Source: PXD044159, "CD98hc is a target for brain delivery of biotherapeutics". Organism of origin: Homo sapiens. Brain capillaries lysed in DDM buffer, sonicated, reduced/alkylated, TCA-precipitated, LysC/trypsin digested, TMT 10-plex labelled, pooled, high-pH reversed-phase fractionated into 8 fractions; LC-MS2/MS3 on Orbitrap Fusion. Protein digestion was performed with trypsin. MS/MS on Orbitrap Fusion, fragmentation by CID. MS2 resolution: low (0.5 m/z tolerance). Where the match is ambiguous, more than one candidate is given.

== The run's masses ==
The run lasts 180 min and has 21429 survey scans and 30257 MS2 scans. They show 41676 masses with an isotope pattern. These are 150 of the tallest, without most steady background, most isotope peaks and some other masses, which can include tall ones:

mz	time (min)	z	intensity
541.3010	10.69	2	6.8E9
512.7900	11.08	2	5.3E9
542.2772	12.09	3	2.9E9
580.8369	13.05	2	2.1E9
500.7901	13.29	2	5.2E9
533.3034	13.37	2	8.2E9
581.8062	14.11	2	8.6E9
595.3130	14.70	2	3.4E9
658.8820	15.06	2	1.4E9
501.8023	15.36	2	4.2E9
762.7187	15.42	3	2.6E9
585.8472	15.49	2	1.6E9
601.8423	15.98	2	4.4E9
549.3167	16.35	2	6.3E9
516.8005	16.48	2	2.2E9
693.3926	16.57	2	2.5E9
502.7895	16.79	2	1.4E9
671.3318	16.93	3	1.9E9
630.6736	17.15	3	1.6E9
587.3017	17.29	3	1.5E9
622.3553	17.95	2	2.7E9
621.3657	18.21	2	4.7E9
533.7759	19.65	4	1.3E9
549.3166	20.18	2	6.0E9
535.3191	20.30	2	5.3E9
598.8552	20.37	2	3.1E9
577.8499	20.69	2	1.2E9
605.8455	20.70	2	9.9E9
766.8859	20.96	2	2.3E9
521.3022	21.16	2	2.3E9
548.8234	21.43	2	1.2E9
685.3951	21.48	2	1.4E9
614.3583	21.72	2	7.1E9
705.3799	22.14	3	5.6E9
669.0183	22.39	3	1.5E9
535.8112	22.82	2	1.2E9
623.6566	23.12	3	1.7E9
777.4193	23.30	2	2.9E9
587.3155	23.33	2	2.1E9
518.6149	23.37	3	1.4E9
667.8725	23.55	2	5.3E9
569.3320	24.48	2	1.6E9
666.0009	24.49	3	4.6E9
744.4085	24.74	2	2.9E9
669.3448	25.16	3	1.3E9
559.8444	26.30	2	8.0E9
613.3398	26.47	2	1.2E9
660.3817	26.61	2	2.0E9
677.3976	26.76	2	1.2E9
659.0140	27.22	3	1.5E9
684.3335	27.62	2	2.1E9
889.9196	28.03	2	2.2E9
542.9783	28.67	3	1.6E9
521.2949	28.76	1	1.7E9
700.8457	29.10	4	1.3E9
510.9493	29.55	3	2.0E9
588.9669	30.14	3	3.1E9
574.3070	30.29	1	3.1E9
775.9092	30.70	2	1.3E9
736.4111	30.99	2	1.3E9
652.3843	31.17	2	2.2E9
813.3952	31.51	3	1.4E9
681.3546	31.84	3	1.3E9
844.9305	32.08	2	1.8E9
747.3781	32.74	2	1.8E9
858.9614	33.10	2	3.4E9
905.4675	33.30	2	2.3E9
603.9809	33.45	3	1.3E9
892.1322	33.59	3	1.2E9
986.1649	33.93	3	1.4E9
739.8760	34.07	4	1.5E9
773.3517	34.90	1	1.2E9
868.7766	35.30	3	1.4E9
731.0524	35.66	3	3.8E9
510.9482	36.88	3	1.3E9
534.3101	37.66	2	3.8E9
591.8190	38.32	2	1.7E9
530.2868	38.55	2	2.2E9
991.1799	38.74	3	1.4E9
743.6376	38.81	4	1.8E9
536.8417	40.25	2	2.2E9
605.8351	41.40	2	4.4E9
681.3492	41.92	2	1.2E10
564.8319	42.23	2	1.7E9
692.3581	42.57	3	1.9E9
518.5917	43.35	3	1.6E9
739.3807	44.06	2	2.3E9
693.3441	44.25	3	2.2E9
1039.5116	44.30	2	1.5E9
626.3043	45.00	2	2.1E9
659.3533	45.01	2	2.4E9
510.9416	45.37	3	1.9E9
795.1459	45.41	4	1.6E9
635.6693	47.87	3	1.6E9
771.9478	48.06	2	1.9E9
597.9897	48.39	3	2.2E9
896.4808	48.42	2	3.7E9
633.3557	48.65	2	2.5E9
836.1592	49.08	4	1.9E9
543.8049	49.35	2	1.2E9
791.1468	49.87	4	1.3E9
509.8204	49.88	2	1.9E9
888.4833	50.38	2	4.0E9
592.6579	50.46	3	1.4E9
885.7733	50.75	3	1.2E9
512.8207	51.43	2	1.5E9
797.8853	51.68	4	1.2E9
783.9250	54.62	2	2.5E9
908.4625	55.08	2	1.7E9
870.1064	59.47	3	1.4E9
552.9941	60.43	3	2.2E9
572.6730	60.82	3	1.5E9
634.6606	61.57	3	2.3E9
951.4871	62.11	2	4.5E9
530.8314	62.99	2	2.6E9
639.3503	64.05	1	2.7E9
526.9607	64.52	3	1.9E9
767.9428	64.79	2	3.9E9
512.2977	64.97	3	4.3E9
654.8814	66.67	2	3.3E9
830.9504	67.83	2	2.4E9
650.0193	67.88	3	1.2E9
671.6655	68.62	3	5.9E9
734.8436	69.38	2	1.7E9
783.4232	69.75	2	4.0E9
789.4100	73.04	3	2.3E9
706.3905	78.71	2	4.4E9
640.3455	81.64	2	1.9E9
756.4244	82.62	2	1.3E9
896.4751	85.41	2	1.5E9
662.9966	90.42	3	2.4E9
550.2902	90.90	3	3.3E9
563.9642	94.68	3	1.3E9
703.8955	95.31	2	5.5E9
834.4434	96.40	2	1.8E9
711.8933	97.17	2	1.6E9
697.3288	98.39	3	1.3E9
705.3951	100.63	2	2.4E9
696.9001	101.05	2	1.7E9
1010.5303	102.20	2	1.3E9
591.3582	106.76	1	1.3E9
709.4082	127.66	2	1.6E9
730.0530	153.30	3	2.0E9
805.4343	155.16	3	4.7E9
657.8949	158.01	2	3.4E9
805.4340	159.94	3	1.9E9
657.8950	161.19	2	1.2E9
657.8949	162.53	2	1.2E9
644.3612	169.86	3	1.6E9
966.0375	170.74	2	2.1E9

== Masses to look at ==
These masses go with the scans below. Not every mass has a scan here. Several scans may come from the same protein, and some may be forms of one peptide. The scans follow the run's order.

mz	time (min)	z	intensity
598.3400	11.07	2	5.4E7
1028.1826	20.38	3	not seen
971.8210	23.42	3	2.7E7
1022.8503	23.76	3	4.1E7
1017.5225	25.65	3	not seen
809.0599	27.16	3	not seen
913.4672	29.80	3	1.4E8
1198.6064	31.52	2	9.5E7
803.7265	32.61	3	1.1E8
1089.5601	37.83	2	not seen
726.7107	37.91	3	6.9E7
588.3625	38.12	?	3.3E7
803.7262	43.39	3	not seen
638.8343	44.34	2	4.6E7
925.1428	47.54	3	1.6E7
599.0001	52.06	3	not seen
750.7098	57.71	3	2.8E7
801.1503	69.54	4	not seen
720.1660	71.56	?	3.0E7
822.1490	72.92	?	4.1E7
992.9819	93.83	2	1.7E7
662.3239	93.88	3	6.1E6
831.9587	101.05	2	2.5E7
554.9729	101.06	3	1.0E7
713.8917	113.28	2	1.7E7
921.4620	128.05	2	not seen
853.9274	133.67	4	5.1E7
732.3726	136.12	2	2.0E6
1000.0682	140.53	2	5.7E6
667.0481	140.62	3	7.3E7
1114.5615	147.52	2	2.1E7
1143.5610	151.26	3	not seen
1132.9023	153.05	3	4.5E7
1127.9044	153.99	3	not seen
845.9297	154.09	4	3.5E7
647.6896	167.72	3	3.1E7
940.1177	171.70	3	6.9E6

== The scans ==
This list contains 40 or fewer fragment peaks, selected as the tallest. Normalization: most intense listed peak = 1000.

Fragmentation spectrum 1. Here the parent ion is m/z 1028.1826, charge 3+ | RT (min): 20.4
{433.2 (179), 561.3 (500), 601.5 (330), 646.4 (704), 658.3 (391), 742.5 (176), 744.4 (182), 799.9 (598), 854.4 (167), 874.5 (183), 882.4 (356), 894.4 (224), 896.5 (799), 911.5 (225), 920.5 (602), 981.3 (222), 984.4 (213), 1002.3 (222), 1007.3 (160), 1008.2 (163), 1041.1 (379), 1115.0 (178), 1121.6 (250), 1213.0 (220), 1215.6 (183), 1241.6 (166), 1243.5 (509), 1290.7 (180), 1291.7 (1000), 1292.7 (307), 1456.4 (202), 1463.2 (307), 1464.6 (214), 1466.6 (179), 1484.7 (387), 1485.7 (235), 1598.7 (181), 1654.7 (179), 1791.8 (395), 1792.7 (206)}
Annotated peaks:
433.2  y2
601.5  y4
658.3  y5
854.4  y7
911.5  y8
1121.6  y10
561.3  y10^2
1291.7  y12
646.4  y12^2
1598.7  y15
799.9  y15^2
920.5  y18^2
1041.1  y21^2
744.4  b5
1002.3  b8
1243.5  b11
1484.7  b14
1654.7  b16
1791.8  b17
896.5  b17^2
981.3  b19^2
1115.0  b22^2
1213.0  b24^2
1241.6  b25^2
1466.6  b14-H2O
1215.6  a11
894.4  y27^3 or y8-NH3
984.4  b8-H2O or y20^2
1292.7  y12 isotope
1792.7  b17 isotope
Candidate: [+229.1629]-GDRGENGSP[+15.9949]GAP[+15.9949]GAP[+15.9949]GHP[+15.9949]GPP[+15.9949]GPVGPAGK[+229.1629]
P(correct): 0.65
Alternative assignments: [+229.1629]-GDRGENGSP[+15.9949]GAP[+15.9949]GAP[+15.9949]GHP[+15.9949]GP[+15.9949]PGPVGPAGK[+229.1629] (0.10)
The doubt is over which residue is modified.
Source protein: Collagen alpha-1(III) chain (COL3A1, P02461), if the peptide is right

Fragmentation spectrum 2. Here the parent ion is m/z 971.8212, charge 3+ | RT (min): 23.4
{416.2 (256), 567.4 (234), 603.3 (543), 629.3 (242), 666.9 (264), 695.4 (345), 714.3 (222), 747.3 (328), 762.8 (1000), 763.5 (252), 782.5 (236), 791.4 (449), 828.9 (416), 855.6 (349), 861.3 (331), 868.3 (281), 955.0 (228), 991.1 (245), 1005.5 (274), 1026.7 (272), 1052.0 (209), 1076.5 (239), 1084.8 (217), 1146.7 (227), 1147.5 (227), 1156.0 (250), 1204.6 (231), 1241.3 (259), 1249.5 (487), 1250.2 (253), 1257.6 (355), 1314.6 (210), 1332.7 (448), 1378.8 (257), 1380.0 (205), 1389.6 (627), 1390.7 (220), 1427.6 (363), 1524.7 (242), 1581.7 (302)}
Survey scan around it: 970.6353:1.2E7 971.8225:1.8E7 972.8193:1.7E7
Annotated peaks:
603.3  y4
747.3  y6
861.3  y7
1257.6  y11
629.3  y11^2
1427.6  y13
714.3  y13^2
1524.7  y14
762.8  y14^2
1581.7  y15
791.4  y15^2
855.6  y16^2
955.0  y19^2
1052.0  y21^2
1249.5  y25^2
416.2  b2
868.3  b7
1005.5  b8
1076.5  b9
567.4  b10^2
1204.6  b11
1332.7  b12
666.9  b12^2
1389.6  b13
695.4  b13^2
828.9  b16^2
1026.7  b20^2
1241.3  b25^2
782.5  y15-H2O^2
1147.5  b23-NH3^2 or b23-H2O^2
1390.7  b13 isotope
Candidate: [+229.1629]-GEP[+15.9949]GPQGHAGAQGPP[+15.9949]GP[+15.9949]P[+15.9949]GINGSP[+15.9949]GGK[+229.1629]
P(correct): 0.70
Source protein: Collagen alpha-1(III) chain (COL3A1, P02461), if the peptide is right

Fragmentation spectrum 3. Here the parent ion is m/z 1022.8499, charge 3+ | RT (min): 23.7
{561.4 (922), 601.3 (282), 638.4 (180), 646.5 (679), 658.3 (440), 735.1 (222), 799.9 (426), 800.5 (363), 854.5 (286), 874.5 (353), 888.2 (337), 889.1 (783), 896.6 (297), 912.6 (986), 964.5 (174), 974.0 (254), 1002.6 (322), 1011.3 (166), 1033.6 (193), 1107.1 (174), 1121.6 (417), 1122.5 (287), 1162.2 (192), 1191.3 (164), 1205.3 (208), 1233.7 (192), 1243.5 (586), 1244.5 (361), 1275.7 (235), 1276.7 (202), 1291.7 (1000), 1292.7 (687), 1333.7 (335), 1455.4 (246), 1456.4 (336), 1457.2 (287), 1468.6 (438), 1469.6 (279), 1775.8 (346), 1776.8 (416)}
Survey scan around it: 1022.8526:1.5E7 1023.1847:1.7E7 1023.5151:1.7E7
Annotated peaks:
601.3  y4
658.3  y5
854.5  y7
1121.6  y10
561.4  y10^2
1291.7  y12
646.5  y12^2
799.9  y15^2
912.6  y18^2
1162.2  y24^2
1333.7  y27^2
1243.5  b11
1468.6  b14
1775.8  b17
888.2  b17^2
1107.1  b22^2
1205.3  b24^2
1233.7  b25^2
964.5  b19-H2O^2
735.1  b14^2 or y14-NH3^2
1122.5  y10 isotope
1244.5  b11 isotope
1292.7  y12 isotope
1469.6  b14 isotope
1776.8  b17 isotope
Candidate: [+229.1629]-GDRGENGSP[+15.9949]GAPGAP[+15.9949]GHP[+15.9949]GPP[+15.9949]GPVGPAGK[+229.1629]
P(correct): 0.30
Source protein: Collagen alpha-1(III) chain (COL3A1, P02461), if the peptide is right

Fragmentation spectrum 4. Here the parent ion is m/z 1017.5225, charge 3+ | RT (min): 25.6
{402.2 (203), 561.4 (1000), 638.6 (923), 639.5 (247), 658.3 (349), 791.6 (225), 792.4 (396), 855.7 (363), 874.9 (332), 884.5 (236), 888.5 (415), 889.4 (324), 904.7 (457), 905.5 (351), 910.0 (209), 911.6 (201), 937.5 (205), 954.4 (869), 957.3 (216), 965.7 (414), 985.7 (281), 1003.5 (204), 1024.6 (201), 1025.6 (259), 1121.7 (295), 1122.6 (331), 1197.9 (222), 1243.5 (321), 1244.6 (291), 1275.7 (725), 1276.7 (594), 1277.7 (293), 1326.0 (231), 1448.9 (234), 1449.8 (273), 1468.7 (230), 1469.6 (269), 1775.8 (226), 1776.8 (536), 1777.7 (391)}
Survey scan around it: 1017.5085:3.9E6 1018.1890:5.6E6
Annotated peaks:
658.3  y5
911.6  y8
1024.6  y9
1121.7  y10
561.4  y10^2
1275.7  y12
638.6  y12^2
1469.6  y14
855.7  y17^2
904.7  y18^2
402.2  b2
1243.5  b11
1468.7  b14
791.6  b15^2
1775.8  b17
888.5  b17^2
965.7  b19^2
1244.6  b11 isotope
1276.7  y12 isotope
Candidate: [+229.1629]-GDRGENGSP[+15.9949]GAPGAP[+15.9949]GHPGPP[+15.9949]GPVGPAGK[+229.1629]
P(correct): 0.25
Alternative assignments: [+229.1629]-GDRGENGSP[+15.9949]GAP[+15.9949]GAPGHPGPP[+15.9949]GPVGPAGK[+229.1629] (0.05)
The doubt is over which residue is modified.
Source protein: Collagen alpha-1(III) chain (COL3A1, P02461), if the peptide is right

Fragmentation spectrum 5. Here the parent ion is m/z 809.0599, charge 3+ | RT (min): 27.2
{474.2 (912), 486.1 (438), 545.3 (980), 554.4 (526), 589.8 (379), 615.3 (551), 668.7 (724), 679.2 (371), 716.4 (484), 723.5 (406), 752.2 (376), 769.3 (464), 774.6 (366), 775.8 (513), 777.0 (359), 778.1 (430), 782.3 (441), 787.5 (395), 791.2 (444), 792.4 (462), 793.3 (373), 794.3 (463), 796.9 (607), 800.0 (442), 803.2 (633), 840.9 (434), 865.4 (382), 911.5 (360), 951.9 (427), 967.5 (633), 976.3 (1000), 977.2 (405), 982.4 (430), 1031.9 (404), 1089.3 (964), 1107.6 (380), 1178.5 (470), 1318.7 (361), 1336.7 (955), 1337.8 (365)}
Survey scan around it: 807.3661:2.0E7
Annotated peaks:
474.2  y4
1089.3  y10
769.3  b7
1107.6  b11
1178.5  b12
589.8  b12^2
668.7  b14^2
716.4  b15-H2O^2
865.4  b18-H2O^2
967.5  b20-H2O^2
976.3  y9 or b20^2
803.2  p-H2O^3
Candidate: [+229.1629]-GAAGP[+15.9949]P[+15.9949]GPP[+15.9949]GAAGTP[+15.9949]GLQGM[+15.9949]P[+15.9949]GER
P(correct): 0.25
Alternative assignments: [+229.1629]-GAAGPP[+15.9949]GP[+15.9949]P[+15.9949]GAAGTP[+15.9949]GLQGM[+15.9949]P[+15.9949]GER (0.10)
The doubt is over which residue is modified.
Source protein: Collagen alpha-1(III) chain (COL3A1, P02461), if the peptide is right

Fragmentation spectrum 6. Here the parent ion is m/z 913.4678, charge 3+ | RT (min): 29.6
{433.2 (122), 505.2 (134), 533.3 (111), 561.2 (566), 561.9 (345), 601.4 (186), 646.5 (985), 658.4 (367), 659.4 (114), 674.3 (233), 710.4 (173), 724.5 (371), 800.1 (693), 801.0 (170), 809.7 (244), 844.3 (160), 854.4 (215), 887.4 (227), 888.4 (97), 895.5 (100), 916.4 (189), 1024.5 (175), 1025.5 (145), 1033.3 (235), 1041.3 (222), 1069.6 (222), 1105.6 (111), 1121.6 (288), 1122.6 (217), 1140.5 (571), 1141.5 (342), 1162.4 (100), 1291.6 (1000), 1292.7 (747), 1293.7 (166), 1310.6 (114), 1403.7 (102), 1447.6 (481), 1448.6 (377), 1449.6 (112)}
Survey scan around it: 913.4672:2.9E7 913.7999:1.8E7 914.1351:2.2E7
Annotated peaks:
433.2  y2
601.4  y4
658.4  y5
854.4  y7
1024.5  y9
1121.6  y10
561.2  y10^2
1291.6  y12
646.5  y12^2
800.1  y15^2
1033.3  y21^2
1162.4  y24^2
674.3  b5
844.3  b7
1140.5  b11
1310.6  b13
1447.6  b14
724.5  b14^2
809.7  b16^2
887.4  a8
1069.6  b22^2 or b10
659.4  y5 isotope
1025.5  y9 isotope
1122.6  y10 isotope
1141.5  b11 isotope
1292.7  y12 isotope
1448.6  b14 isotope
Candidate: [+229.1629]-GENGSP[+15.9949]GAPGAP[+15.9949]GHP[+15.9949]GPP[+15.9949]GPVGPAGK[+229.1629]
P(correct): 0.55
Alternative assignments: [+229.1629]-GENGSPGAP[+15.9949]GAP[+15.9949]GHP[+15.9949]GPP[+15.9949]GPVGPAGK[+229.1629] (0.10)
The doubt is over which residue is modified.
Source protein: Collagen alpha-1(III) chain (COL3A1, P02461), if the peptide is right

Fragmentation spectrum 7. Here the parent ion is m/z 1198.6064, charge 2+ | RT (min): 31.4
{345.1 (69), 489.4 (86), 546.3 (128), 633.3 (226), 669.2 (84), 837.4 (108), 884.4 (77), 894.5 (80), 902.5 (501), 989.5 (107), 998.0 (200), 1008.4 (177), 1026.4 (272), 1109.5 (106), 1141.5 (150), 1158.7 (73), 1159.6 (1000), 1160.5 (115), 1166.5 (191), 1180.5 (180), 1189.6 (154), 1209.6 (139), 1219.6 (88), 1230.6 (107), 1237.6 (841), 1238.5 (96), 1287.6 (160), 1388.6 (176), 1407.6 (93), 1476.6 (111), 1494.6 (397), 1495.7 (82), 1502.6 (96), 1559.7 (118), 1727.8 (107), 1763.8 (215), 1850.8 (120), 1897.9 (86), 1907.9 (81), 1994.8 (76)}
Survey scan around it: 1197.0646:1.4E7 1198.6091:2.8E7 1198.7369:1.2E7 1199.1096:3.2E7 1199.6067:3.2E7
Annotated peaks:
489.4  y2
546.3  y3
633.3  y4
902.5  y7
989.5  y8
1159.6  y10
1230.6  y11
1287.6  y12
1388.6  y13
1502.6  y14
1559.7  y15
1727.8  y17
1897.9  y19
1994.8  y20
998.0  y20^2
1026.4  y21^2
345.1  b1
669.2  b5
837.4  b7
894.5  b8
1008.4  b9
1109.5  b10
1166.5  b11
1237.6  b12
1407.6  b14
1494.6  b15
1763.8  b18
1850.8  b19
1907.9  b20
884.4  y7-H2O
1141.5  y10-H2O
1219.6  b12-H2O
1476.6  b15-H2O
1209.6  a12
1189.6  p-H2O^2
1160.5  y10 isotope
1238.5  b12 isotope
1495.7  b15 isotope
Candidate: [+229.1629]-DGPP[+15.9949]GPAGNTGAP[+15.9949]GSP[+15.9949]GVSGP[+15.9949]K[+229.1629]
P(correct): 0.70
Source protein: Collagen alpha-1(III) chain (COL3A1, P02461), if the peptide is right

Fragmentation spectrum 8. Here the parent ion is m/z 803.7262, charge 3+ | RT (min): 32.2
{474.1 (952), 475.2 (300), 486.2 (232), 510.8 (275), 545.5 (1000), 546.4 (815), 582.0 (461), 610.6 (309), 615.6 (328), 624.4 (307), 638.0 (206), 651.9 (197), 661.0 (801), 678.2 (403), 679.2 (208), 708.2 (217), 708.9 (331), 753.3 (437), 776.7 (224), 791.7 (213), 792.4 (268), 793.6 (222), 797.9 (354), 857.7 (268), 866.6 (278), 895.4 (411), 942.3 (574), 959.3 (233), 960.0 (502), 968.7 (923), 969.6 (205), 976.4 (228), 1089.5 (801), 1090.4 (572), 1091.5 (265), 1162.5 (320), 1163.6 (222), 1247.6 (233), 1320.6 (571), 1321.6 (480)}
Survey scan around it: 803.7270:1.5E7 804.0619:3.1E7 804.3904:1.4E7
Annotated peaks:
474.1  y4
678.2  y6
976.4  y9
1089.5  y10
1247.6  y12
624.4  y12^2
486.2  b4
753.3  b7
510.8  b10^2
1162.5  b12
582.0  b12^2
610.6  b13^2
1320.6  b14
661.0  b14^2
866.6  b18^2
895.4  b19^2
968.7  b20^2
651.9  b14-H2O^2
857.7  y18^2 or b18-H2O^2
959.3  y9-NH3 or b20-H2O^2
797.9  p-H2O^3
475.2  y4 isotope
679.2  y6 isotope
1090.4  y10 isotope
1163.6  b12 isotope
1321.6  b14 isotope
Candidate: [+229.1629]-GAAGPP[+15.9949]GPP[+15.9949]GAAGTP[+15.9949]GLQGM[+15.9949]P[+15.9949]GER
P(correct): 0.35
Source protein: Collagen alpha-1(III) chain (COL3A1, P02461), if the peptide is right

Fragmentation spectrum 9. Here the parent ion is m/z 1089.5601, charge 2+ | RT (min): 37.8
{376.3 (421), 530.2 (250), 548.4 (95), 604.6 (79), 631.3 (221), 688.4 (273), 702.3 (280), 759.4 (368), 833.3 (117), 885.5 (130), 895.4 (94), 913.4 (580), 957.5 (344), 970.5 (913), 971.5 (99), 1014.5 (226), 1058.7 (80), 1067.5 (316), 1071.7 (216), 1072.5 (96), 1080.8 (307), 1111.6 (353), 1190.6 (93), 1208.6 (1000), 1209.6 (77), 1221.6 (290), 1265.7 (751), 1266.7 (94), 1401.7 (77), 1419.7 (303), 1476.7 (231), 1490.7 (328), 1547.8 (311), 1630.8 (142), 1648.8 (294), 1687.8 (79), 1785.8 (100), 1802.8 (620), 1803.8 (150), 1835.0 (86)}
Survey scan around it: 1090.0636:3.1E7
Annotated peaks:
376.3  y1
548.4  y3
702.3  y5
759.4  y6
957.5  y8
1014.5  y9
1111.6  y10
1208.6  y11
604.6  y11^2
1265.7  y12
1490.7  y14
1547.8  y15
1648.8  y16
1835.0  y18
530.2  b3
631.3  b4
688.4  b5
913.4  b7
970.5  b8
1067.5  b9
1221.6  b11
1419.7  b13
1476.7  b14
1630.8  b16
1687.8  b17
1802.8  b18
1190.6  y11-H2O
895.4  b7-H2O
1401.7  b13-H2O
1785.8  b18-NH3
885.5  a7
1080.8  p-H2O^2
971.5  b8 isotope
1209.6  y11 isotope
1266.7  y12 isotope
1803.8  b18 isotope
Candidate: [+229.1629]-NGETGPQGPPGPTGPGGDK[+229.1629]
P(correct): 0.99
Source protein: Collagen alpha-1(III) chain (COL3A1, P02461)

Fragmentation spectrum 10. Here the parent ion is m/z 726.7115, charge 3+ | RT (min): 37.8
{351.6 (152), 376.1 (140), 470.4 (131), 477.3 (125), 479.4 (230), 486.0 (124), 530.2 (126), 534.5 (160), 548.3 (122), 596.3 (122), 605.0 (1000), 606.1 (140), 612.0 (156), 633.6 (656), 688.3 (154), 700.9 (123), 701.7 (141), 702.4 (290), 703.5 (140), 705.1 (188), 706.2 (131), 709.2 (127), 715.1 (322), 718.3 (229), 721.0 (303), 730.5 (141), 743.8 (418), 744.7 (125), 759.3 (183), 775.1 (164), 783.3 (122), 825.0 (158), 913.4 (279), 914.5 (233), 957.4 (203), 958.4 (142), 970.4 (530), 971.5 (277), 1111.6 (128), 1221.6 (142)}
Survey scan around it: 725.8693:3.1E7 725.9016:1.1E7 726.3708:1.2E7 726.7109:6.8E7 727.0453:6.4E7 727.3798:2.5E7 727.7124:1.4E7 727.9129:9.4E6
Same neutral mass as scan 9, in a different charge state and at about the same time. Recurring here: that scan's b11, y1, y3, y5, y6, y8, y10 and y11^2.
Annotated peaks:
376.1  y1
548.3  y3
702.4  y5
351.6  y5^2
759.3  y6
957.4  y8
479.4  y8^2
1111.6  y10
605.0  y11^2
633.6  y12^2
825.0  y16^2
530.2  b3
688.3  b5
913.4  b7
970.4  b8
534.5  b9^2
1221.6  b11
721.0  p-H2O^3
703.5  y5 isotope
958.4  y8 isotope
971.5  b8 isotope
Candidate: [+229.1629]-NGETGPQGPPGPTGPGGDK[+229.1629]
P(correct): 0.99
Source protein: Collagen alpha-1(III) chain (COL3A1, P02461)

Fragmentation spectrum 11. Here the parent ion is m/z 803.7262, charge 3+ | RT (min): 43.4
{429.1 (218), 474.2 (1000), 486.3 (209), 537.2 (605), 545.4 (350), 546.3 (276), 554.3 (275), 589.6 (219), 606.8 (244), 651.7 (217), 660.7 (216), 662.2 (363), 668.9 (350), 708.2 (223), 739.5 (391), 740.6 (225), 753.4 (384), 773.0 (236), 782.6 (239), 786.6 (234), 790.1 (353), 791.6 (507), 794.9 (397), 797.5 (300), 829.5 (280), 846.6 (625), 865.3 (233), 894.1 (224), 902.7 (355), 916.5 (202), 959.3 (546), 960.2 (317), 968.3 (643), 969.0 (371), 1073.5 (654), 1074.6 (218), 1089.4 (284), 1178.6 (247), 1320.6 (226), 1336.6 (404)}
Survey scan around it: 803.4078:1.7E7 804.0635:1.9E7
Annotated peaks:
474.2  y4
662.2  y6
1073.5  y10
537.2  y10^2
651.7  y13^2
429.1  b3
486.3  b4
753.4  b7
554.3  b11^2
1178.6  b12
589.6  b12^2
1336.6  b14
668.9  b14^2
902.7  b19^2
968.3  b20^2
865.3  b18-H2O^2
894.1  b19-H2O^2
1074.6  y10 isotope
Candidate: [+229.1629]-GAAGPP[+15.9949]GP[+15.9949]P[+15.9949]GAAGTP[+15.9949]GLQGMP[+15.9949]GER
P(correct): 0.30
Source protein: Collagen alpha-1(III) chain (COL3A1, P02461), if the peptide is right

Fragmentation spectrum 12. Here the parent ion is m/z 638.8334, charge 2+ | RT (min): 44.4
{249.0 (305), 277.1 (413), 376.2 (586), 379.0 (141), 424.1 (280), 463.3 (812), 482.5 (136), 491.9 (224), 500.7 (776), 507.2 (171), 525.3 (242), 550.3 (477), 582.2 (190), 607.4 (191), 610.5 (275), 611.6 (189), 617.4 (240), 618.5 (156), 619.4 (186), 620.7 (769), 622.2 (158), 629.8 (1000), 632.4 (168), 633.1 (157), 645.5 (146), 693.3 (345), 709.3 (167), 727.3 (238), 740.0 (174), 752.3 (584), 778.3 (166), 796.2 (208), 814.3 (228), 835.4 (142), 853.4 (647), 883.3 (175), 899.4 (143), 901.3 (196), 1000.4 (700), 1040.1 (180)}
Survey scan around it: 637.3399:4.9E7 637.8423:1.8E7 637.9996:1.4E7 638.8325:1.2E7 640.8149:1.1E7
Annotated peaks:
376.2  y1
463.3  y2
550.3  y3
752.3  y5
853.4  y6
1000.4  y7
500.7  y7^2
582.2  y8^2
277.1  b2
424.1  b3
525.3  b4
727.3  b6
814.3  b7
901.3  b8
835.4  y6-H2O
491.9  y7-H2O^2
507.2  b4-H2O
622.2  b5-H2O
709.3  b6-H2O
883.3  b8-H2O
249.0  a2
629.8  p-H2O^2
Candidate: IYFTDSSSK[+229.1629]
P(correct): 0.99
Source protein: Adipocyte plasma membrane-associated protein (APMAP, Q9HDC9)

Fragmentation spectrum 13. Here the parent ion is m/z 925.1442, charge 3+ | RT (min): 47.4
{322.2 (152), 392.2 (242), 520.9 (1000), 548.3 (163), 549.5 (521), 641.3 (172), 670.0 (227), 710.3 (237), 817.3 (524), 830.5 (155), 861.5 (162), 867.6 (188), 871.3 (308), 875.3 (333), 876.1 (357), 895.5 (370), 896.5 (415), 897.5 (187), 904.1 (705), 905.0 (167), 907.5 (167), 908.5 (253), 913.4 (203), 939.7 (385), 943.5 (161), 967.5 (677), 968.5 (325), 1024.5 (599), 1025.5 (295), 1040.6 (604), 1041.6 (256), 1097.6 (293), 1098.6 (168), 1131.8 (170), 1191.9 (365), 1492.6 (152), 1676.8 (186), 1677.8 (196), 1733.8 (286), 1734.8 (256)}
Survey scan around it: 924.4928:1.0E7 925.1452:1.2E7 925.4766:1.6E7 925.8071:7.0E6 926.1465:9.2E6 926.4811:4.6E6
Annotated peaks:
830.5  y6
943.5  y7
1040.6  y8
520.9  y8^2
1097.6  y9
549.5  y9^2
641.3  y11^2
670.0  y12^2
875.3  y17^2
904.1  y18^2
939.7  y19^2
896.5  b8
967.5  b9
1024.5  b10
1492.6  b16
1676.8  b18
1733.8  b19
867.6  b19^2
897.5  b8 isotope
968.5  b9 isotope
1025.5  b10 isotope
1041.6  y8 isotope
1098.6  y9 isotope
1677.8  b18 isotope
1734.8  b19 isotope
Candidate: [+229.1629]-GEGGPP[+15.9949]GVAGPP[+15.9949]GGSGP[+15.9949]AGPP[+15.9949]GP[+15.9949]QGVK[+229.1629]
P(correct): 0.30
Source protein: Collagen alpha-1(III) chain (COL3A1, P02461), if the peptide is right

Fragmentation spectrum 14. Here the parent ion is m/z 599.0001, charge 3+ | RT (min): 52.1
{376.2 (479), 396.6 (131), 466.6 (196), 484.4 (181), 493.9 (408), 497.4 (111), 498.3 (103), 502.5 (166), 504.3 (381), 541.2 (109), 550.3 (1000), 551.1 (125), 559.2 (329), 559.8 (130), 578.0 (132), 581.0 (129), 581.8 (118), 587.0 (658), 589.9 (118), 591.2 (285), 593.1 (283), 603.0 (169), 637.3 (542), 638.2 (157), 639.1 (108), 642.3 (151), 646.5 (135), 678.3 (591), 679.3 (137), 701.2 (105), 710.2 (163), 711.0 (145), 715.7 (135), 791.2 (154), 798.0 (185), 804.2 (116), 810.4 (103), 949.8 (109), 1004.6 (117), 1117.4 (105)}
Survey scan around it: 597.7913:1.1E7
Annotated peaks:
376.2  y1
504.3  y2
591.2  y3
678.3  y4
497.4  y7^2
502.5  b7^2
1117.4  b8
559.2  b8^2
603.0  b9^2
646.5  b10^2
710.2  b11^2
493.9  b7-H2O^2
550.3  b8-H2O^2
637.3  b10-H2O^2
593.1  p-H2O^3
679.3  y4 isotope
Candidate: [+229.1629]-SNIEETTISSQK[+229.1629]
P(correct): 0.99
Source protein: Alpha-internexin (INA, Q16352)

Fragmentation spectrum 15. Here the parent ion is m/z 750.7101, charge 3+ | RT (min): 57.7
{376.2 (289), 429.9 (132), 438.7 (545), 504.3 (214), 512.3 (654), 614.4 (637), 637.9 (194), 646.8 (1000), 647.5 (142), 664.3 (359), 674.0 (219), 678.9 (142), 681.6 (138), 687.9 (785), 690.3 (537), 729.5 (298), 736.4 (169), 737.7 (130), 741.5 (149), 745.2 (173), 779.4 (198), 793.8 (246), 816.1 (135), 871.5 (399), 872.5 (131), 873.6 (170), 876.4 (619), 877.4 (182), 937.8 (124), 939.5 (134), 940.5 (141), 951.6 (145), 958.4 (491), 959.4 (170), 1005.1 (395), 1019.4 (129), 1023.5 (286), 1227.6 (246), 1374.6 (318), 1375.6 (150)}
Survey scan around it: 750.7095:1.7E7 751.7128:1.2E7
Annotated peaks:
376.2  y1
504.3  y2
664.3  y3
779.4  y4
876.4  y5
438.7  y5^2
1023.5  y6
512.3  y6^2
646.8  y9^2
690.3  y10^2
1005.1  y15^2
871.5  b7
958.4  b8
1227.6  b11
614.4  b11^2
1374.6  b12
687.9  b12^2
736.4  b13^2
793.8  b14^2
937.8  b16^2
637.9  y9-H2O^2
939.5  y14-H2O^2
940.5  b8-H2O
678.9  b12-H2O^2
872.5  b7 isotope
877.4  y5 isotope
959.4  b8 isotope
1375.6  b12 isotope
Candidate: IQLEHHISPGDFPDC[+57.0215]QK[+229.1629]
P(correct): 0.99
Source protein: EH domain-containing protein 2 (EHD2, Q9NZN4)

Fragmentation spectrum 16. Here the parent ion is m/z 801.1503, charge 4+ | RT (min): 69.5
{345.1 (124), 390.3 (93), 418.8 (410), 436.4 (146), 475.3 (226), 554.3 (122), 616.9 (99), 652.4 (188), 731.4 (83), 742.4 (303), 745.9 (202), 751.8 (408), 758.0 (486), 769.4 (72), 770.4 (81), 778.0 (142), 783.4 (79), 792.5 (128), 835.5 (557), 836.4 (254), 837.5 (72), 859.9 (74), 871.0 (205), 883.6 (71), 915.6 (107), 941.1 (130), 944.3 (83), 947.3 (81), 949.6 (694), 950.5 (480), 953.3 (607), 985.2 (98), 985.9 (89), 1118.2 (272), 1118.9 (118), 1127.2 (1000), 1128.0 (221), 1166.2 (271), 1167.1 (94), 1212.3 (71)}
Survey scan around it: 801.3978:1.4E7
Annotated peaks:
345.1  y3
436.4  y9^2
742.4  y15^2
835.5  y17^2
871.0  y18^2
985.9  y21^2
1127.2  y24^2
751.8  y24^3
1212.3  y26^2
883.6  y28^3
554.3  b4
390.3  b6^2
418.8  b7^2
949.6  b8
475.3  b8^2
616.9  b11^2
652.4  b12^2
731.4  b14^2
859.9  b17^2
1166.2  b23^2
941.1  y20-H2O^2
1118.2  y24-H2O^2
783.4  y25-H2O^3
950.5  b8 isotope
Candidate: [+229.1629]-GPP[+15.9949]GPQGLP[+15.9949]GLAGTAGEP[+15.9949]GRDGNPGSDGLP[+15.9949]GR
P(correct): 0.30
Alternative assignments: [+229.1629]-GPP[+15.9949]GPQGLP[+15.9949]GLAGTAGEP[+15.9949]GRDGNP[+15.9949]GSDGLPGR (0.05)
The doubt is over which residue is modified.
Source protein: Collagen alpha-1(III) chain (COL3A1, P02461), if the peptide is right

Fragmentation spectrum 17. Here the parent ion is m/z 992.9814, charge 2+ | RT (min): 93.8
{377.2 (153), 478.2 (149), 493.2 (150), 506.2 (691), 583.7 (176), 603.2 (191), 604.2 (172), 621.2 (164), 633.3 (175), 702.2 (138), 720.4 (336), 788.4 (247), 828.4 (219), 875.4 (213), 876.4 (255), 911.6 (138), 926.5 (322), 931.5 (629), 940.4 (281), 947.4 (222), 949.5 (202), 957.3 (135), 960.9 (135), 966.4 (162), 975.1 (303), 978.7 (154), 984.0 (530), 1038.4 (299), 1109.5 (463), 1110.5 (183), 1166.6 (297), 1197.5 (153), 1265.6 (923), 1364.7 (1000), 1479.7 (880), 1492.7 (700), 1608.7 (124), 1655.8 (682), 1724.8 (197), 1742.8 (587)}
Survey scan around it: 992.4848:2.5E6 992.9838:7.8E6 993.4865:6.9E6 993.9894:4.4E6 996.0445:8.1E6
Annotated peaks:
493.2  y4
621.2  y5
720.4  y6
876.4  y8
947.4  y9
1110.5  y10
1197.5  y11
1479.7  y14
1608.7  y15
377.2  b1
506.2  b2
788.4  b5
875.4  b6
1038.4  b7
1109.5  b8
1166.6  b9
1265.6  b10
1364.7  b11
1492.7  b12
1655.8  b13
1742.8  b14
940.4  b15^2
702.2  y6-H2O
1724.8  b14-H2O
478.2  a2
603.2  b3 or y5-H2O
984.0  p-H2O^2
Candidate: [+229.1629]-FEPGQSYAGVVQYSHS
P(correct): 0.99
Source protein: Collagen alpha-1(VI) chain (COL6A1, P12109)

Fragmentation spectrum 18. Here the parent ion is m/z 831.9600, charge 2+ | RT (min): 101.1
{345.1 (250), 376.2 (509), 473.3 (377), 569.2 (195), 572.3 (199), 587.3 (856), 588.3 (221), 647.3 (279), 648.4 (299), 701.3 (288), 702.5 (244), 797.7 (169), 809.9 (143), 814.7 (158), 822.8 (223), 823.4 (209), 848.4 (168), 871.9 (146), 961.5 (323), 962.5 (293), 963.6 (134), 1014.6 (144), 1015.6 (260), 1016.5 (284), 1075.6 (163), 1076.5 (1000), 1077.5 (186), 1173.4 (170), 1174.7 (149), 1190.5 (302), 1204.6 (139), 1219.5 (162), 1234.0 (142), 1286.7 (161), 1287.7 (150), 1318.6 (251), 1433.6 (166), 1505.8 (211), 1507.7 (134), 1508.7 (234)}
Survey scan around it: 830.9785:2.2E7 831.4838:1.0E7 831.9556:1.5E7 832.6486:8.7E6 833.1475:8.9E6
Annotated peaks:
376.2  y1
473.3  y2
587.3  y3
1219.5  y8
1318.6  y9
345.1  b1
572.3  b3
701.3  b4
848.4  b5
961.5  b6
1076.5  b7
1190.5  b8
569.2  y3-H2O
1173.4  b8-NH3
822.8  p-H2O^2
588.3  y3 isotope
1077.5  b7 isotope
Candidate: [+229.1629]-DVQEFIDNPK[+229.1629]
P(correct): 0.99
Source protein: Mitochondrial chaperone BCS1 (BCS1L, Q9Y276)

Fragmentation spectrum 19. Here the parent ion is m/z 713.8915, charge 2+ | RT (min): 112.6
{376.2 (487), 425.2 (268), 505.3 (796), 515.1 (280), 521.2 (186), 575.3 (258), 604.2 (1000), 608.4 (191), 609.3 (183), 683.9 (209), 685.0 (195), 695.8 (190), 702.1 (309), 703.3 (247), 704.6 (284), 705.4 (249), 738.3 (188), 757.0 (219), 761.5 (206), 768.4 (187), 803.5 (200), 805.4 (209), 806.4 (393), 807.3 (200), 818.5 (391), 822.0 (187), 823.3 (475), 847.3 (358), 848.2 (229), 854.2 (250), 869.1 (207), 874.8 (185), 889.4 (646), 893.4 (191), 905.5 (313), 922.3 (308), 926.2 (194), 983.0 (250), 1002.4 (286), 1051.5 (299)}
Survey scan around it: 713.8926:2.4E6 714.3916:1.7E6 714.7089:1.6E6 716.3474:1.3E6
Annotated peaks:
376.2  y1
505.3  y2
604.2  y3
703.3  y4
818.5  y5
889.4  y6
1002.4  y7
575.3  y8^2
425.2  b3
823.3  b7
922.3  b8
1051.5  b9
521.2  b4-NH3
805.4  b7-H2O
Candidate: YNFIADVVEK[+229.1629]
P(correct): 0.99
Source protein: Serine protease HTRA2, mitochondrial (HTRA2, O43464) (or a close relative)

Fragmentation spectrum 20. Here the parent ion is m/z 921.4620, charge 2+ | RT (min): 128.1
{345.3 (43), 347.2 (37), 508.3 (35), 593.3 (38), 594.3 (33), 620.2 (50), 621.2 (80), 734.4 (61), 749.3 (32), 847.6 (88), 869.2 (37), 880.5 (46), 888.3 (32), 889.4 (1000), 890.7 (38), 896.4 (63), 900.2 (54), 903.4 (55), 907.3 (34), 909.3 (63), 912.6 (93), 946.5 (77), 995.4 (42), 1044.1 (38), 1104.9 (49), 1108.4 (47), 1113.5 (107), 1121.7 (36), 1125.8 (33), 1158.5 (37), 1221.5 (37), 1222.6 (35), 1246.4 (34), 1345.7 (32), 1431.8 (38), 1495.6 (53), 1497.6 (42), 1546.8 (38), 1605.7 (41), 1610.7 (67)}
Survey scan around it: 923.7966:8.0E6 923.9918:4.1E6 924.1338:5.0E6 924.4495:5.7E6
Annotated peaks:
347.2  y3
620.2  y6
896.4  y8
995.4  y9
1108.4  y10
1221.5  y11
1497.6  y13
345.3  b1
508.3  b2
621.2  b3
734.4  b4
847.6  b5
946.5  b6
1222.6  b8
1495.6  b11
1610.7  b12
593.3  a3
912.6  p-H2O^2
Candidate: [+229.1629]-DYLLLVM[+15.9949]EGTDDGR
P(correct): 0.99
Source protein: Adipocyte plasma membrane-associated protein (APMAP, Q9HDC9)

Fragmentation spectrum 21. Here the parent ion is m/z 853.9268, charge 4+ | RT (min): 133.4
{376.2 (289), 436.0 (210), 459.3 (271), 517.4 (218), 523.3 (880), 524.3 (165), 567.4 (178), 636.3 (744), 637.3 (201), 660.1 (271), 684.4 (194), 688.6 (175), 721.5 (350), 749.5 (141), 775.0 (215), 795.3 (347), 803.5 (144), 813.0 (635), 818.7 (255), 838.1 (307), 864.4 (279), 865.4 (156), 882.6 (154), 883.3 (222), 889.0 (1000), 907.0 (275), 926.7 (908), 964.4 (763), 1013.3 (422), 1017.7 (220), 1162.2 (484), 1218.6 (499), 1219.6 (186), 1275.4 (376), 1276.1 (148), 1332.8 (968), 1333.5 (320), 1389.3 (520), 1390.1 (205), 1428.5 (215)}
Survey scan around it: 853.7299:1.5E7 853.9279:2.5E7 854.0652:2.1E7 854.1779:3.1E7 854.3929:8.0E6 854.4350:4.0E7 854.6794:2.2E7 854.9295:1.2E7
Annotated peaks:
376.2  y1
523.3  y2
636.3  y3
749.5  y4
864.4  y5
795.3  b6
721.5  b13^2
818.7  b15^2
1017.7  b19^2
1162.2  b21^2
1218.6  b22^2
1275.4  b23^2
1332.8  b24^2
1389.3  b25^2
838.1  b16-H2O^2
524.3  y2 isotope
637.3  y3 isotope
865.4  y5 isotope
Candidate: [+229.1629]-GPEGPQGPP[+15.9949]GHQGPPGPDEC[+57.0215]EILDIIM[+15.9949]K[+229.1629]
P(correct): 0.25
Alternative assignments: [+229.1629]-GPEGPQGPPGHQGPP[+15.9949]GPDEC[+57.0215]EILDIIM[+15.9949]K[+229.1629] (0.10)
The doubt is over which residue is modified.
Source protein: Collagen alpha-1(VI) chain (COL6A1, P12109), if the peptide is right

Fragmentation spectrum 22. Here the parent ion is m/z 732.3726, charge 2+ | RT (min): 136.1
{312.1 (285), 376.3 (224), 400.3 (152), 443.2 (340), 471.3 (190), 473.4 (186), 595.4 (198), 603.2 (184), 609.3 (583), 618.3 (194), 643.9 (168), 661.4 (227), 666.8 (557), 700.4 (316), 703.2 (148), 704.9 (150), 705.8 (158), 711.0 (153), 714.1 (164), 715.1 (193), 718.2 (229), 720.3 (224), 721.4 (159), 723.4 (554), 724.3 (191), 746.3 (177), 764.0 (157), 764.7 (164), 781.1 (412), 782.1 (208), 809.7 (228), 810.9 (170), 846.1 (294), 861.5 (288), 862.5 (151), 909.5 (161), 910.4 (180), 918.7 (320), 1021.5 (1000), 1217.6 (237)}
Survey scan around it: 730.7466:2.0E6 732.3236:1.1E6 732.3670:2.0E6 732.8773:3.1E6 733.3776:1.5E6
Annotated peaks:
443.2  y4
603.2  y5
718.2  y6
400.3  b2
471.3  b3
618.3  b4
746.3  b5
861.5  b6
1021.5  b7
1217.6  b9
723.4  p-H2O^2
862.5  b6 isotope
Candidate: [+229.1629]-AVAFQDC[+57.0215]PVDL
P(correct): 0.99
Source protein: Collagen alpha-1(VI) chain (COL6A1, P12109)

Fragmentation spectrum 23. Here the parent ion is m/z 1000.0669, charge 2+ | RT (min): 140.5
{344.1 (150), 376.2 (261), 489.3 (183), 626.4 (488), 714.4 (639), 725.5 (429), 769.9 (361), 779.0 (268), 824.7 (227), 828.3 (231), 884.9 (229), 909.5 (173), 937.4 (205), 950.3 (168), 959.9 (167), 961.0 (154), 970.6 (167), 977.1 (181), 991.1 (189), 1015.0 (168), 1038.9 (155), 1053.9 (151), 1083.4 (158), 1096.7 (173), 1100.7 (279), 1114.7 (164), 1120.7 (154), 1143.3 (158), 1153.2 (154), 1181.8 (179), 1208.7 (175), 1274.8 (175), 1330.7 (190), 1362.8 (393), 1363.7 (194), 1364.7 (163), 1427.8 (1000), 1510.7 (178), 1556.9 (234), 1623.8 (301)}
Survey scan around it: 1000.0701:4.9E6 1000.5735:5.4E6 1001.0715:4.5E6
Annotated peaks:
376.2  y1
489.3  y2
626.4  y3
725.5  y4
824.7  y5
1100.7  y7
1330.7  y9
1427.8  y10
714.4  y10^2
1556.9  y11
779.0  y11^2
344.1  b3
1274.8  b11
1510.7  b13
1623.8  b14
769.9  y11-H2O^2
991.1  p-H2O^2
Candidate: TELVEPTEYLVVHLK[+229.1629]
P(correct): 0.99
Source protein: Aminopeptidase N (ANPEP, P15144)

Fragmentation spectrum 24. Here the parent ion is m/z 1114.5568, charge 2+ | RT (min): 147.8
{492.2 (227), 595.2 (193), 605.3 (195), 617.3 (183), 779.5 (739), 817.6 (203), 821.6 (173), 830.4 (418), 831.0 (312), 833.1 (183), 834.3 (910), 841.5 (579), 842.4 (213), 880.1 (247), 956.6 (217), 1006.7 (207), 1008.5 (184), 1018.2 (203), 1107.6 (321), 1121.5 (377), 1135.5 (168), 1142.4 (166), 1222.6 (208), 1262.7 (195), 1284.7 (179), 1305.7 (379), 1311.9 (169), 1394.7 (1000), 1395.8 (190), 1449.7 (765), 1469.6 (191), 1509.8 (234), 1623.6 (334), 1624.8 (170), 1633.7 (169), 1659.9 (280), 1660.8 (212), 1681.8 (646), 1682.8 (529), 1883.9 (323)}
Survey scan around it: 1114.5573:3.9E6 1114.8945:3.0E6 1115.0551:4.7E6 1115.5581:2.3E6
Annotated peaks:
595.2  y5
779.5  y7
1008.5  y9
1107.6  y10
1222.6  y11
1394.7  y13
1509.8  y14
1623.6  y15
1883.9  y17
492.2  b2
605.3  b3
834.3  b5
1006.7  b7
1121.5  b8
1449.7  b11
1633.7  b13
1395.8  y13 isotope
1624.8  y15 isotope
Candidate: [+229.1629]-DFINDATDVNDALGYVTR
P(correct): 0.99
Source protein: Collagen alpha-1(VI) chain (COL6A1, P12109)

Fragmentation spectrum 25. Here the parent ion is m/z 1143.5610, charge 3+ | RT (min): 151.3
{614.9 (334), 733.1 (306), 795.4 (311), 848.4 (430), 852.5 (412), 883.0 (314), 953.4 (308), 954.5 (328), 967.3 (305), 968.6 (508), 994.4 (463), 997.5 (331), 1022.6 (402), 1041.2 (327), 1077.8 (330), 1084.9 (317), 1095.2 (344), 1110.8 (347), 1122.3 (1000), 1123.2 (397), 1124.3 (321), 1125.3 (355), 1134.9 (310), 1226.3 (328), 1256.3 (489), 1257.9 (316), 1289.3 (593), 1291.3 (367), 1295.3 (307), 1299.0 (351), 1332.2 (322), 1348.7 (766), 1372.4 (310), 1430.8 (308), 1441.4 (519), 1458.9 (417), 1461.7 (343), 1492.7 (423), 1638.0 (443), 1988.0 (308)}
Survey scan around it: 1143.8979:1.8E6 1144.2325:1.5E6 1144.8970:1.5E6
Annotated peaks:
733.1  y4
848.4  y5
1492.7  y10
1988.0  y15
994.4  y15^2
1289.3  y21^2
1458.9  y25^2
795.4  b6
852.5  b7
1256.3  b11
1441.4  b13
1291.3  b23^2
1348.7  b24^2
1461.7  b26^2
Candidate: [+229.1629]-GPEGPQGPP[+15.9949]GHQGP[+15.9949]P[+15.9949]GPDEC[+57.0215]EILDIIMK[+229.1629]
P(correct): 0.15
Alternative assignments: [+229.1629]-GPEGPQGPP[+15.9949]GHQGPP[+15.9949]GP[+15.9949]DEC[+57.0215]EILDIIMK[+229.1629] (0.15)
The doubt is over which residue is modified.
Source protein: Collagen alpha-1(VI) chain (COL6A1, P12109), if the peptide is right

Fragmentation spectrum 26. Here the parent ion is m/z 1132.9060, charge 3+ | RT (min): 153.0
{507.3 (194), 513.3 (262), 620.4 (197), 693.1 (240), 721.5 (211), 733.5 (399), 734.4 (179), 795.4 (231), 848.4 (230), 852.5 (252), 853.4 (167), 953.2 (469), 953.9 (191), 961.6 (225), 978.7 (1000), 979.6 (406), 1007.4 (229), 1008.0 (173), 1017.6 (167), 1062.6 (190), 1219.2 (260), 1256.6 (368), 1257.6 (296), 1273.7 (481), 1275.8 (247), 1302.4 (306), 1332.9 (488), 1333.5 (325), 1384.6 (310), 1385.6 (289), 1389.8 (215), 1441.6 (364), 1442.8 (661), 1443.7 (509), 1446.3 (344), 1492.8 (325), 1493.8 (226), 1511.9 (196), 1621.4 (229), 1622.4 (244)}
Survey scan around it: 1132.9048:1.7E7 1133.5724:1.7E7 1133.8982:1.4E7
Annotated peaks:
507.3  y2
620.4  y3
733.5  y4
848.4  y5
961.6  y6
1492.8  y10
978.7  y15^2
1007.4  y16^2
1442.8  y25^2
513.3  b3
795.4  b6
852.5  b7
1256.6  b11
1384.6  b12
693.1  b12^2
1441.6  b13
721.5  b13^2
953.2  b18^2
1017.6  b19^2
1332.9  b24^2
1062.6  b9 or y17-NH3^2
734.4  y4 isotope
853.4  b7 isotope
1257.6  b11 isotope
1385.6  b12 isotope
1493.8  y10 isotope
Candidate: [+229.1629]-GPEGPQGPP[+15.9949]GHQGPPGPDEC[+57.0215]EILDIIMK[+229.1629]
P(correct): 0.65
Source protein: Collagen alpha-1(VI) chain (COL6A1, P12109), if the peptide is right

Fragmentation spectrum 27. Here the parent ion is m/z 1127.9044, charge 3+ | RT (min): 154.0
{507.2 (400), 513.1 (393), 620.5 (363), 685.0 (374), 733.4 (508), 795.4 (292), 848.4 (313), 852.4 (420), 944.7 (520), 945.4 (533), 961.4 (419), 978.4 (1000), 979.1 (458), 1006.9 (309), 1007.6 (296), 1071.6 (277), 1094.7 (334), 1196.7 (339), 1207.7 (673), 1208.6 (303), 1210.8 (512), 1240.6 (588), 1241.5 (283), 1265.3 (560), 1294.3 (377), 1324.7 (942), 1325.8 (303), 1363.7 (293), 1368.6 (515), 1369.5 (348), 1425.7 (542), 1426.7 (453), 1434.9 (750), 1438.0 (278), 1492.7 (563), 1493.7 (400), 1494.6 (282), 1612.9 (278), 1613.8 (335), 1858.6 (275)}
Annotated peaks:
507.2  y2
620.5  y3
733.4  y4
848.4  y5
961.4  y6
1363.7  y9
1492.7  y10
978.4  y15^2
1006.9  y16^2
1265.3  y21^2
1434.9  y25^2
513.1  b3
795.4  b6
852.4  b7
1240.6  b11
1368.6  b12
685.0  b12^2
1425.7  b13
945.4  b18^2
1210.8  b22^2
1324.7  b24^2
1438.0  b26^2
1241.5  b11 isotope
1369.5  b12 isotope
1426.7  b13 isotope
1493.7  y10 isotope
Candidate: [+229.1629]-GPEGPQGPPGHQGPPGPDEC[+57.0215]EILDIIMK[+229.1629] picked at isotope +1
P(correct): 0.75
Alternative assignments: [+229.1629]-GPEGPQGPPGHQ[+0.9840]GPPGPDEC[+57.0215]EILDIIMK[+229.1629] (0.10)
A deamidated peptide is hard to tell from a heavier isotope of the unmodified one.
Source protein: Collagen alpha-1(VI) chain (COL6A1, P12109)

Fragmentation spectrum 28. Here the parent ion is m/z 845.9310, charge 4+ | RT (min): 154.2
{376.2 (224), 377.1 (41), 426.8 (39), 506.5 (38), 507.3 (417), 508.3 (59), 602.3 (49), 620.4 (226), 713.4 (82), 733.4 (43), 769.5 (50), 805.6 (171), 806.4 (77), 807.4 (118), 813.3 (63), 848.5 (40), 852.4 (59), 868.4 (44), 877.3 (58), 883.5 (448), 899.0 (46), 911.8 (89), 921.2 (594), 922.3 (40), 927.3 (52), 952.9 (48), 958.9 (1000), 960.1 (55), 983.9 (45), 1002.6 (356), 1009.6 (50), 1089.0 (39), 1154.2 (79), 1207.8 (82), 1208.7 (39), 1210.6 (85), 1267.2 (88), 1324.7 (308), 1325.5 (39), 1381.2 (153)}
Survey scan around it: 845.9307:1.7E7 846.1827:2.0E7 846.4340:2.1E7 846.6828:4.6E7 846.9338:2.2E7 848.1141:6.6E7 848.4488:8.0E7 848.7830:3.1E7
Annotated peaks:
376.2  y1
507.3  y2
620.4  y3
733.4  y4
848.5  y5
852.4  b7
713.4  b13^2
1009.6  b19^2
1154.2  b21^2
1210.6  b22^2
1267.2  b23^2
1324.7  b24^2
1381.2  b25^2
1207.8  y20-H2O^2
805.6  y20-H2O^3
377.1  y1 isotope
508.3  y2 isotope
Candidate: [+229.1629]-GPEGPQGPPGHQGPPGPDEC[+57.0215]EILDIIMK[+229.1629]
P(correct): 0.90
Source protein: Collagen alpha-1(VI) chain (COL6A1, P12109)

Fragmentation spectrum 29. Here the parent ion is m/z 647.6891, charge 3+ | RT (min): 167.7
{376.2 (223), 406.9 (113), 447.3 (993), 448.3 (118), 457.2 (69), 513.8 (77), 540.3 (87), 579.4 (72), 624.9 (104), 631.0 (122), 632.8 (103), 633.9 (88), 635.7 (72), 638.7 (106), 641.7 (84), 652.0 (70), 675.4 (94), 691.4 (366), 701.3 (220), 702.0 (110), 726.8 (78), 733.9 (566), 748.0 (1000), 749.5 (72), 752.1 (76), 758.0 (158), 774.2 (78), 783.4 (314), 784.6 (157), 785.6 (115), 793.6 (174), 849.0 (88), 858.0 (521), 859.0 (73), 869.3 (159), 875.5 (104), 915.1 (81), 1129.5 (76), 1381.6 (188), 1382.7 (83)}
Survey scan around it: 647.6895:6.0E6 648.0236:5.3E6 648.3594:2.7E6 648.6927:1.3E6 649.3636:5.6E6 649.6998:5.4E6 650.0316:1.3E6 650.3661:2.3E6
Annotated peaks:
376.2  y1
447.3  y2
675.4  y4
406.9  y5^2
457.2  y6^2
513.8  y7^2
579.4  y8^2
701.3  y10^2
758.0  y11^2
793.6  y12^2
858.0  y13^2
540.3  b5
1129.5  b10
1381.6  b12
691.4  b12^2
748.0  b13^2
783.4  b14^2
849.0  y13-H2O^2
624.9  b11-H2O^2
774.2  b14-H2O^2
641.7  p-H2O^3
448.3  y2 isotope
1382.7  b12 isotope
Candidate: LLEALDEMLTHDIAK[+229.1629]
P(correct): 0.99
Source protein: EH domain-containing protein 2 (EHD2, Q9NZN4)

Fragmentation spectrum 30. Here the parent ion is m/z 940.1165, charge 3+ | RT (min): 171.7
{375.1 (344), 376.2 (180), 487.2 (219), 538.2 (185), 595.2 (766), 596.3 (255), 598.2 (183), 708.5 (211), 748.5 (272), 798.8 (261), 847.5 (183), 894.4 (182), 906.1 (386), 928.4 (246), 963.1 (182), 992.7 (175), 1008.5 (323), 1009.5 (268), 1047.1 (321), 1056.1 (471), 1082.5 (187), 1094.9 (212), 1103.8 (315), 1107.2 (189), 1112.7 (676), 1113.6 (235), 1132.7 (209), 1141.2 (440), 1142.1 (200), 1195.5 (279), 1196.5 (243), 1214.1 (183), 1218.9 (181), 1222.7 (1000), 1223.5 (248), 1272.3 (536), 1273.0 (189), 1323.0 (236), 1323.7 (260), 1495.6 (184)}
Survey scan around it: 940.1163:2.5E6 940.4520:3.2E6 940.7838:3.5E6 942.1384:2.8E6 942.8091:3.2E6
Against scan 24, the neutral mass is about 590.23 Da heavier. Recurring here: scan 24's y5 and y9. Moved by the same mass: that scan's b2 to 1082.5 (b8 here), b3 to 1195.5 (b9 here).
Annotated peaks:
375.1  y3
538.2  y4
595.2  y5
708.5  y6
894.4  y8
1008.5  y9
1323.7  y12
487.2  b3
1082.5  b8
1195.5  b9
598.2  b9^2
1495.6  b12
748.5  b12^2
798.8  b13^2
906.1  b15^2
963.1  b16^2
1056.1  b18^2
1112.7  b19^2
1141.2  b20^2
1272.3  b22^2
1323.0  b23^2
847.5  b14-H2O^2
1047.1  b18-H2O^2
1103.8  b19-H2O^2
1222.7  y11 or b21^2
596.3  y5 isotope
1196.5  b9 isotope
Candidate: [+229.1629]-SAVDAM[+15.9949]DFINDATDVNDALGYVTR
P(correct): 0.99
Source protein: Collagen alpha-1(VI) chain (COL6A1, P12109)

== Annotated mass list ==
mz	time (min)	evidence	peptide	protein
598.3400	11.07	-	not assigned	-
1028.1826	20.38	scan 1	[+229.1629]-GDRGENGSP[+15.9949]GAP[+15.9949]GAP[+15.9949]GHP[+15.9949]GPP[+15.9949]GPVGPAGK[+229.1629] (uncertain)	COL3A1, if the peptide is right
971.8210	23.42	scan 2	[+229.1629]-GEP[+15.9949]GPQGHAGAQGPP[+15.9949]GP[+15.9949]P[+15.9949]GINGSP[+15.9949]GGK[+229.1629] (uncertain)	COL3A1, if the peptide is right
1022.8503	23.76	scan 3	[+229.1629]-GDRGENGSP[+15.9949]GAPGAP[+15.9949]GHP[+15.9949]GPP[+15.9949]GPVGPAGK[+229.1629] (only a guess)	COL3A1, if the peptide is right
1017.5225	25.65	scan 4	[+229.1629]-GDRGENGSP[+15.9949]GAPGAP[+15.9949]GHPGPP[+15.9949]GPVGPAGK[+229.1629] (only a guess)	COL3A1, if the peptide is right
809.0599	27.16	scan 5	[+229.1629]-GAAGP[+15.9949]P[+15.9949]GPP[+15.9949]GAAGTP[+15.9949]GLQGM[+15.9949]P[+15.9949]GER (only a guess)	COL3A1, if the peptide is right
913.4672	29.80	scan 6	[+229.1629]-GENGSP[+15.9949]GAPGAP[+15.9949]GHP[+15.9949]GPP[+15.9949]GPVGPAGK[+229.1629] (uncertain)	COL3A1, if the peptide is right
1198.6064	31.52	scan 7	[+229.1629]-DGPP[+15.9949]GPAGNTGAP[+15.9949]GSP[+15.9949]GVSGP[+15.9949]K[+229.1629] (uncertain)	COL3A1, if the peptide is right
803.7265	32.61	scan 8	[+229.1629]-GAAGPP[+15.9949]GPP[+15.9949]GAAGTP[+15.9949]GLQGM[+15.9949]P[+15.9949]GER (only a guess)	COL3A1, if the peptide is right
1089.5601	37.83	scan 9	[+229.1629]-NGETGPQGPPGPTGPGGDK[+229.1629]	COL3A1
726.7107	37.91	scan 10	[+229.1629]-NGETGPQGPPGPTGPGGDK[+229.1629]	COL3A1
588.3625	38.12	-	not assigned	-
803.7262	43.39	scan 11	[+229.1629]-GAAGPP[+15.9949]GP[+15.9949]P[+15.9949]GAAGTP[+15.9949]GLQGMP[+15.9949]GER (only a guess)	COL3A1, if the peptide is right
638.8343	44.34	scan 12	IYFTDSSSK[+229.1629]	APMAP
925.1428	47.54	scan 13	[+229.1629]-GEGGPP[+15.9949]GVAGPP[+15.9949]GGSGP[+15.9949]AGPP[+15.9949]GP[+15.9949]QGVK[+229.1629] (only a guess)	COL3A1, if the peptide is right
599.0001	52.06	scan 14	[+229.1629]-SNIEETTISSQK[+229.1629]	INA
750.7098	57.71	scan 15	IQLEHHISPGDFPDC[+57.0215]QK[+229.1629]	EHD2
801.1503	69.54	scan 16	[+229.1629]-GPP[+15.9949]GPQGLP[+15.9949]GLAGTAGEP[+15.9949]GRDGNPGSDGLP[+15.9949]GR (only a guess)	COL3A1, if the peptide is right
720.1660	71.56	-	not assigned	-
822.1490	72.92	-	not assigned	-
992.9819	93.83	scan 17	[+229.1629]-FEPGQSYAGVVQYSHS	COL6A1
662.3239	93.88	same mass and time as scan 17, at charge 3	[+229.1629]-FEPGQSYAGVVQYSHS	COL6A1
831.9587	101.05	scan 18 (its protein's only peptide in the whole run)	[+229.1629]-DVQEFIDNPK[+229.1629]	BCS1L (rests on one peptide)
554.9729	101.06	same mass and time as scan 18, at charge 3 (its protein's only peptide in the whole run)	[+229.1629]-DVQEFIDNPK[+229.1629]	BCS1L (rests on one peptide)
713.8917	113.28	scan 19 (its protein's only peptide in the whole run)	YNFIADVVEK[+229.1629]	HTRA2 (or a close relative) (rests on one peptide)
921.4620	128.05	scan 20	[+229.1629]-DYLLLVM[+15.9949]EGTDDGR	APMAP
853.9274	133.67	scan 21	[+229.1629]-GPEGPQGPP[+15.9949]GHQGPPGPDEC[+57.0215]EILDIIM[+15.9949]K[+229.1629] (only a guess)	COL6A1, if the peptide is right
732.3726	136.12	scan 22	[+229.1629]-AVAFQDC[+57.0215]PVDL	COL6A1
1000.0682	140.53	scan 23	TELVEPTEYLVVHLK[+229.1629]	ANPEP
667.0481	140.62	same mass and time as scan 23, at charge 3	TELVEPTEYLVVHLK[+229.1629]	ANPEP
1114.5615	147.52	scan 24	[+229.1629]-DFINDATDVNDALGYVTR	COL6A1
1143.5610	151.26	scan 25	[+229.1629]-GPEGPQGPP[+15.9949]GHQGP[+15.9949]P[+15.9949]GPDEC[+57.0215]EILDIIMK[+229.1629] (only a guess)	COL6A1, if the peptide is right
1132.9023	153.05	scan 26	[+229.1629]-GPEGPQGPP[+15.9949]GHQGPPGPDEC[+57.0215]EILDIIMK[+229.1629] (uncertain)	COL6A1, if the peptide is right
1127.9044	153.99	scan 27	[+229.1629]-GPEGPQGPPGHQGPPGPDEC[+57.0215]EILDIIMK[+229.1629] picked at isotope +1 (uncertain)	COL6A1
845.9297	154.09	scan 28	[+229.1629]-GPEGPQGPPGHQGPPGPDEC[+57.0215]EILDIIMK[+229.1629]	COL6A1
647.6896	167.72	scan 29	LLEALDEMLTHDIAK[+229.1629]	EHD2
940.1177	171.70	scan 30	[+229.1629]-SAVDAM[+15.9949]DFINDATDVNDALGYVTR	COL6A1

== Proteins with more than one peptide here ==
- Scans 12 and 20: 2 peptides of Adipocyte plasma membrane-associated protein (APMAP, Q9HDC9). These scans cover residues 212-220 and 225-238 of its 416 residues.
- Scans 15 and 29: 2 peptides of EH domain-containing protein 2 (EHD2, Q9NZN4). These scans cover residues 342-358 and 378-392 of its 543 residues.
- Scans 17, 22, 24, 27, 28 and 30: 5 peptides of Collagen alpha-1(VI) chain (COL6A1, P12109). These scans cover residues 28-38, 575-602, 653-668 and 902-925 of its 1028 residues. Scans 21, 25 and 26 may belong here too.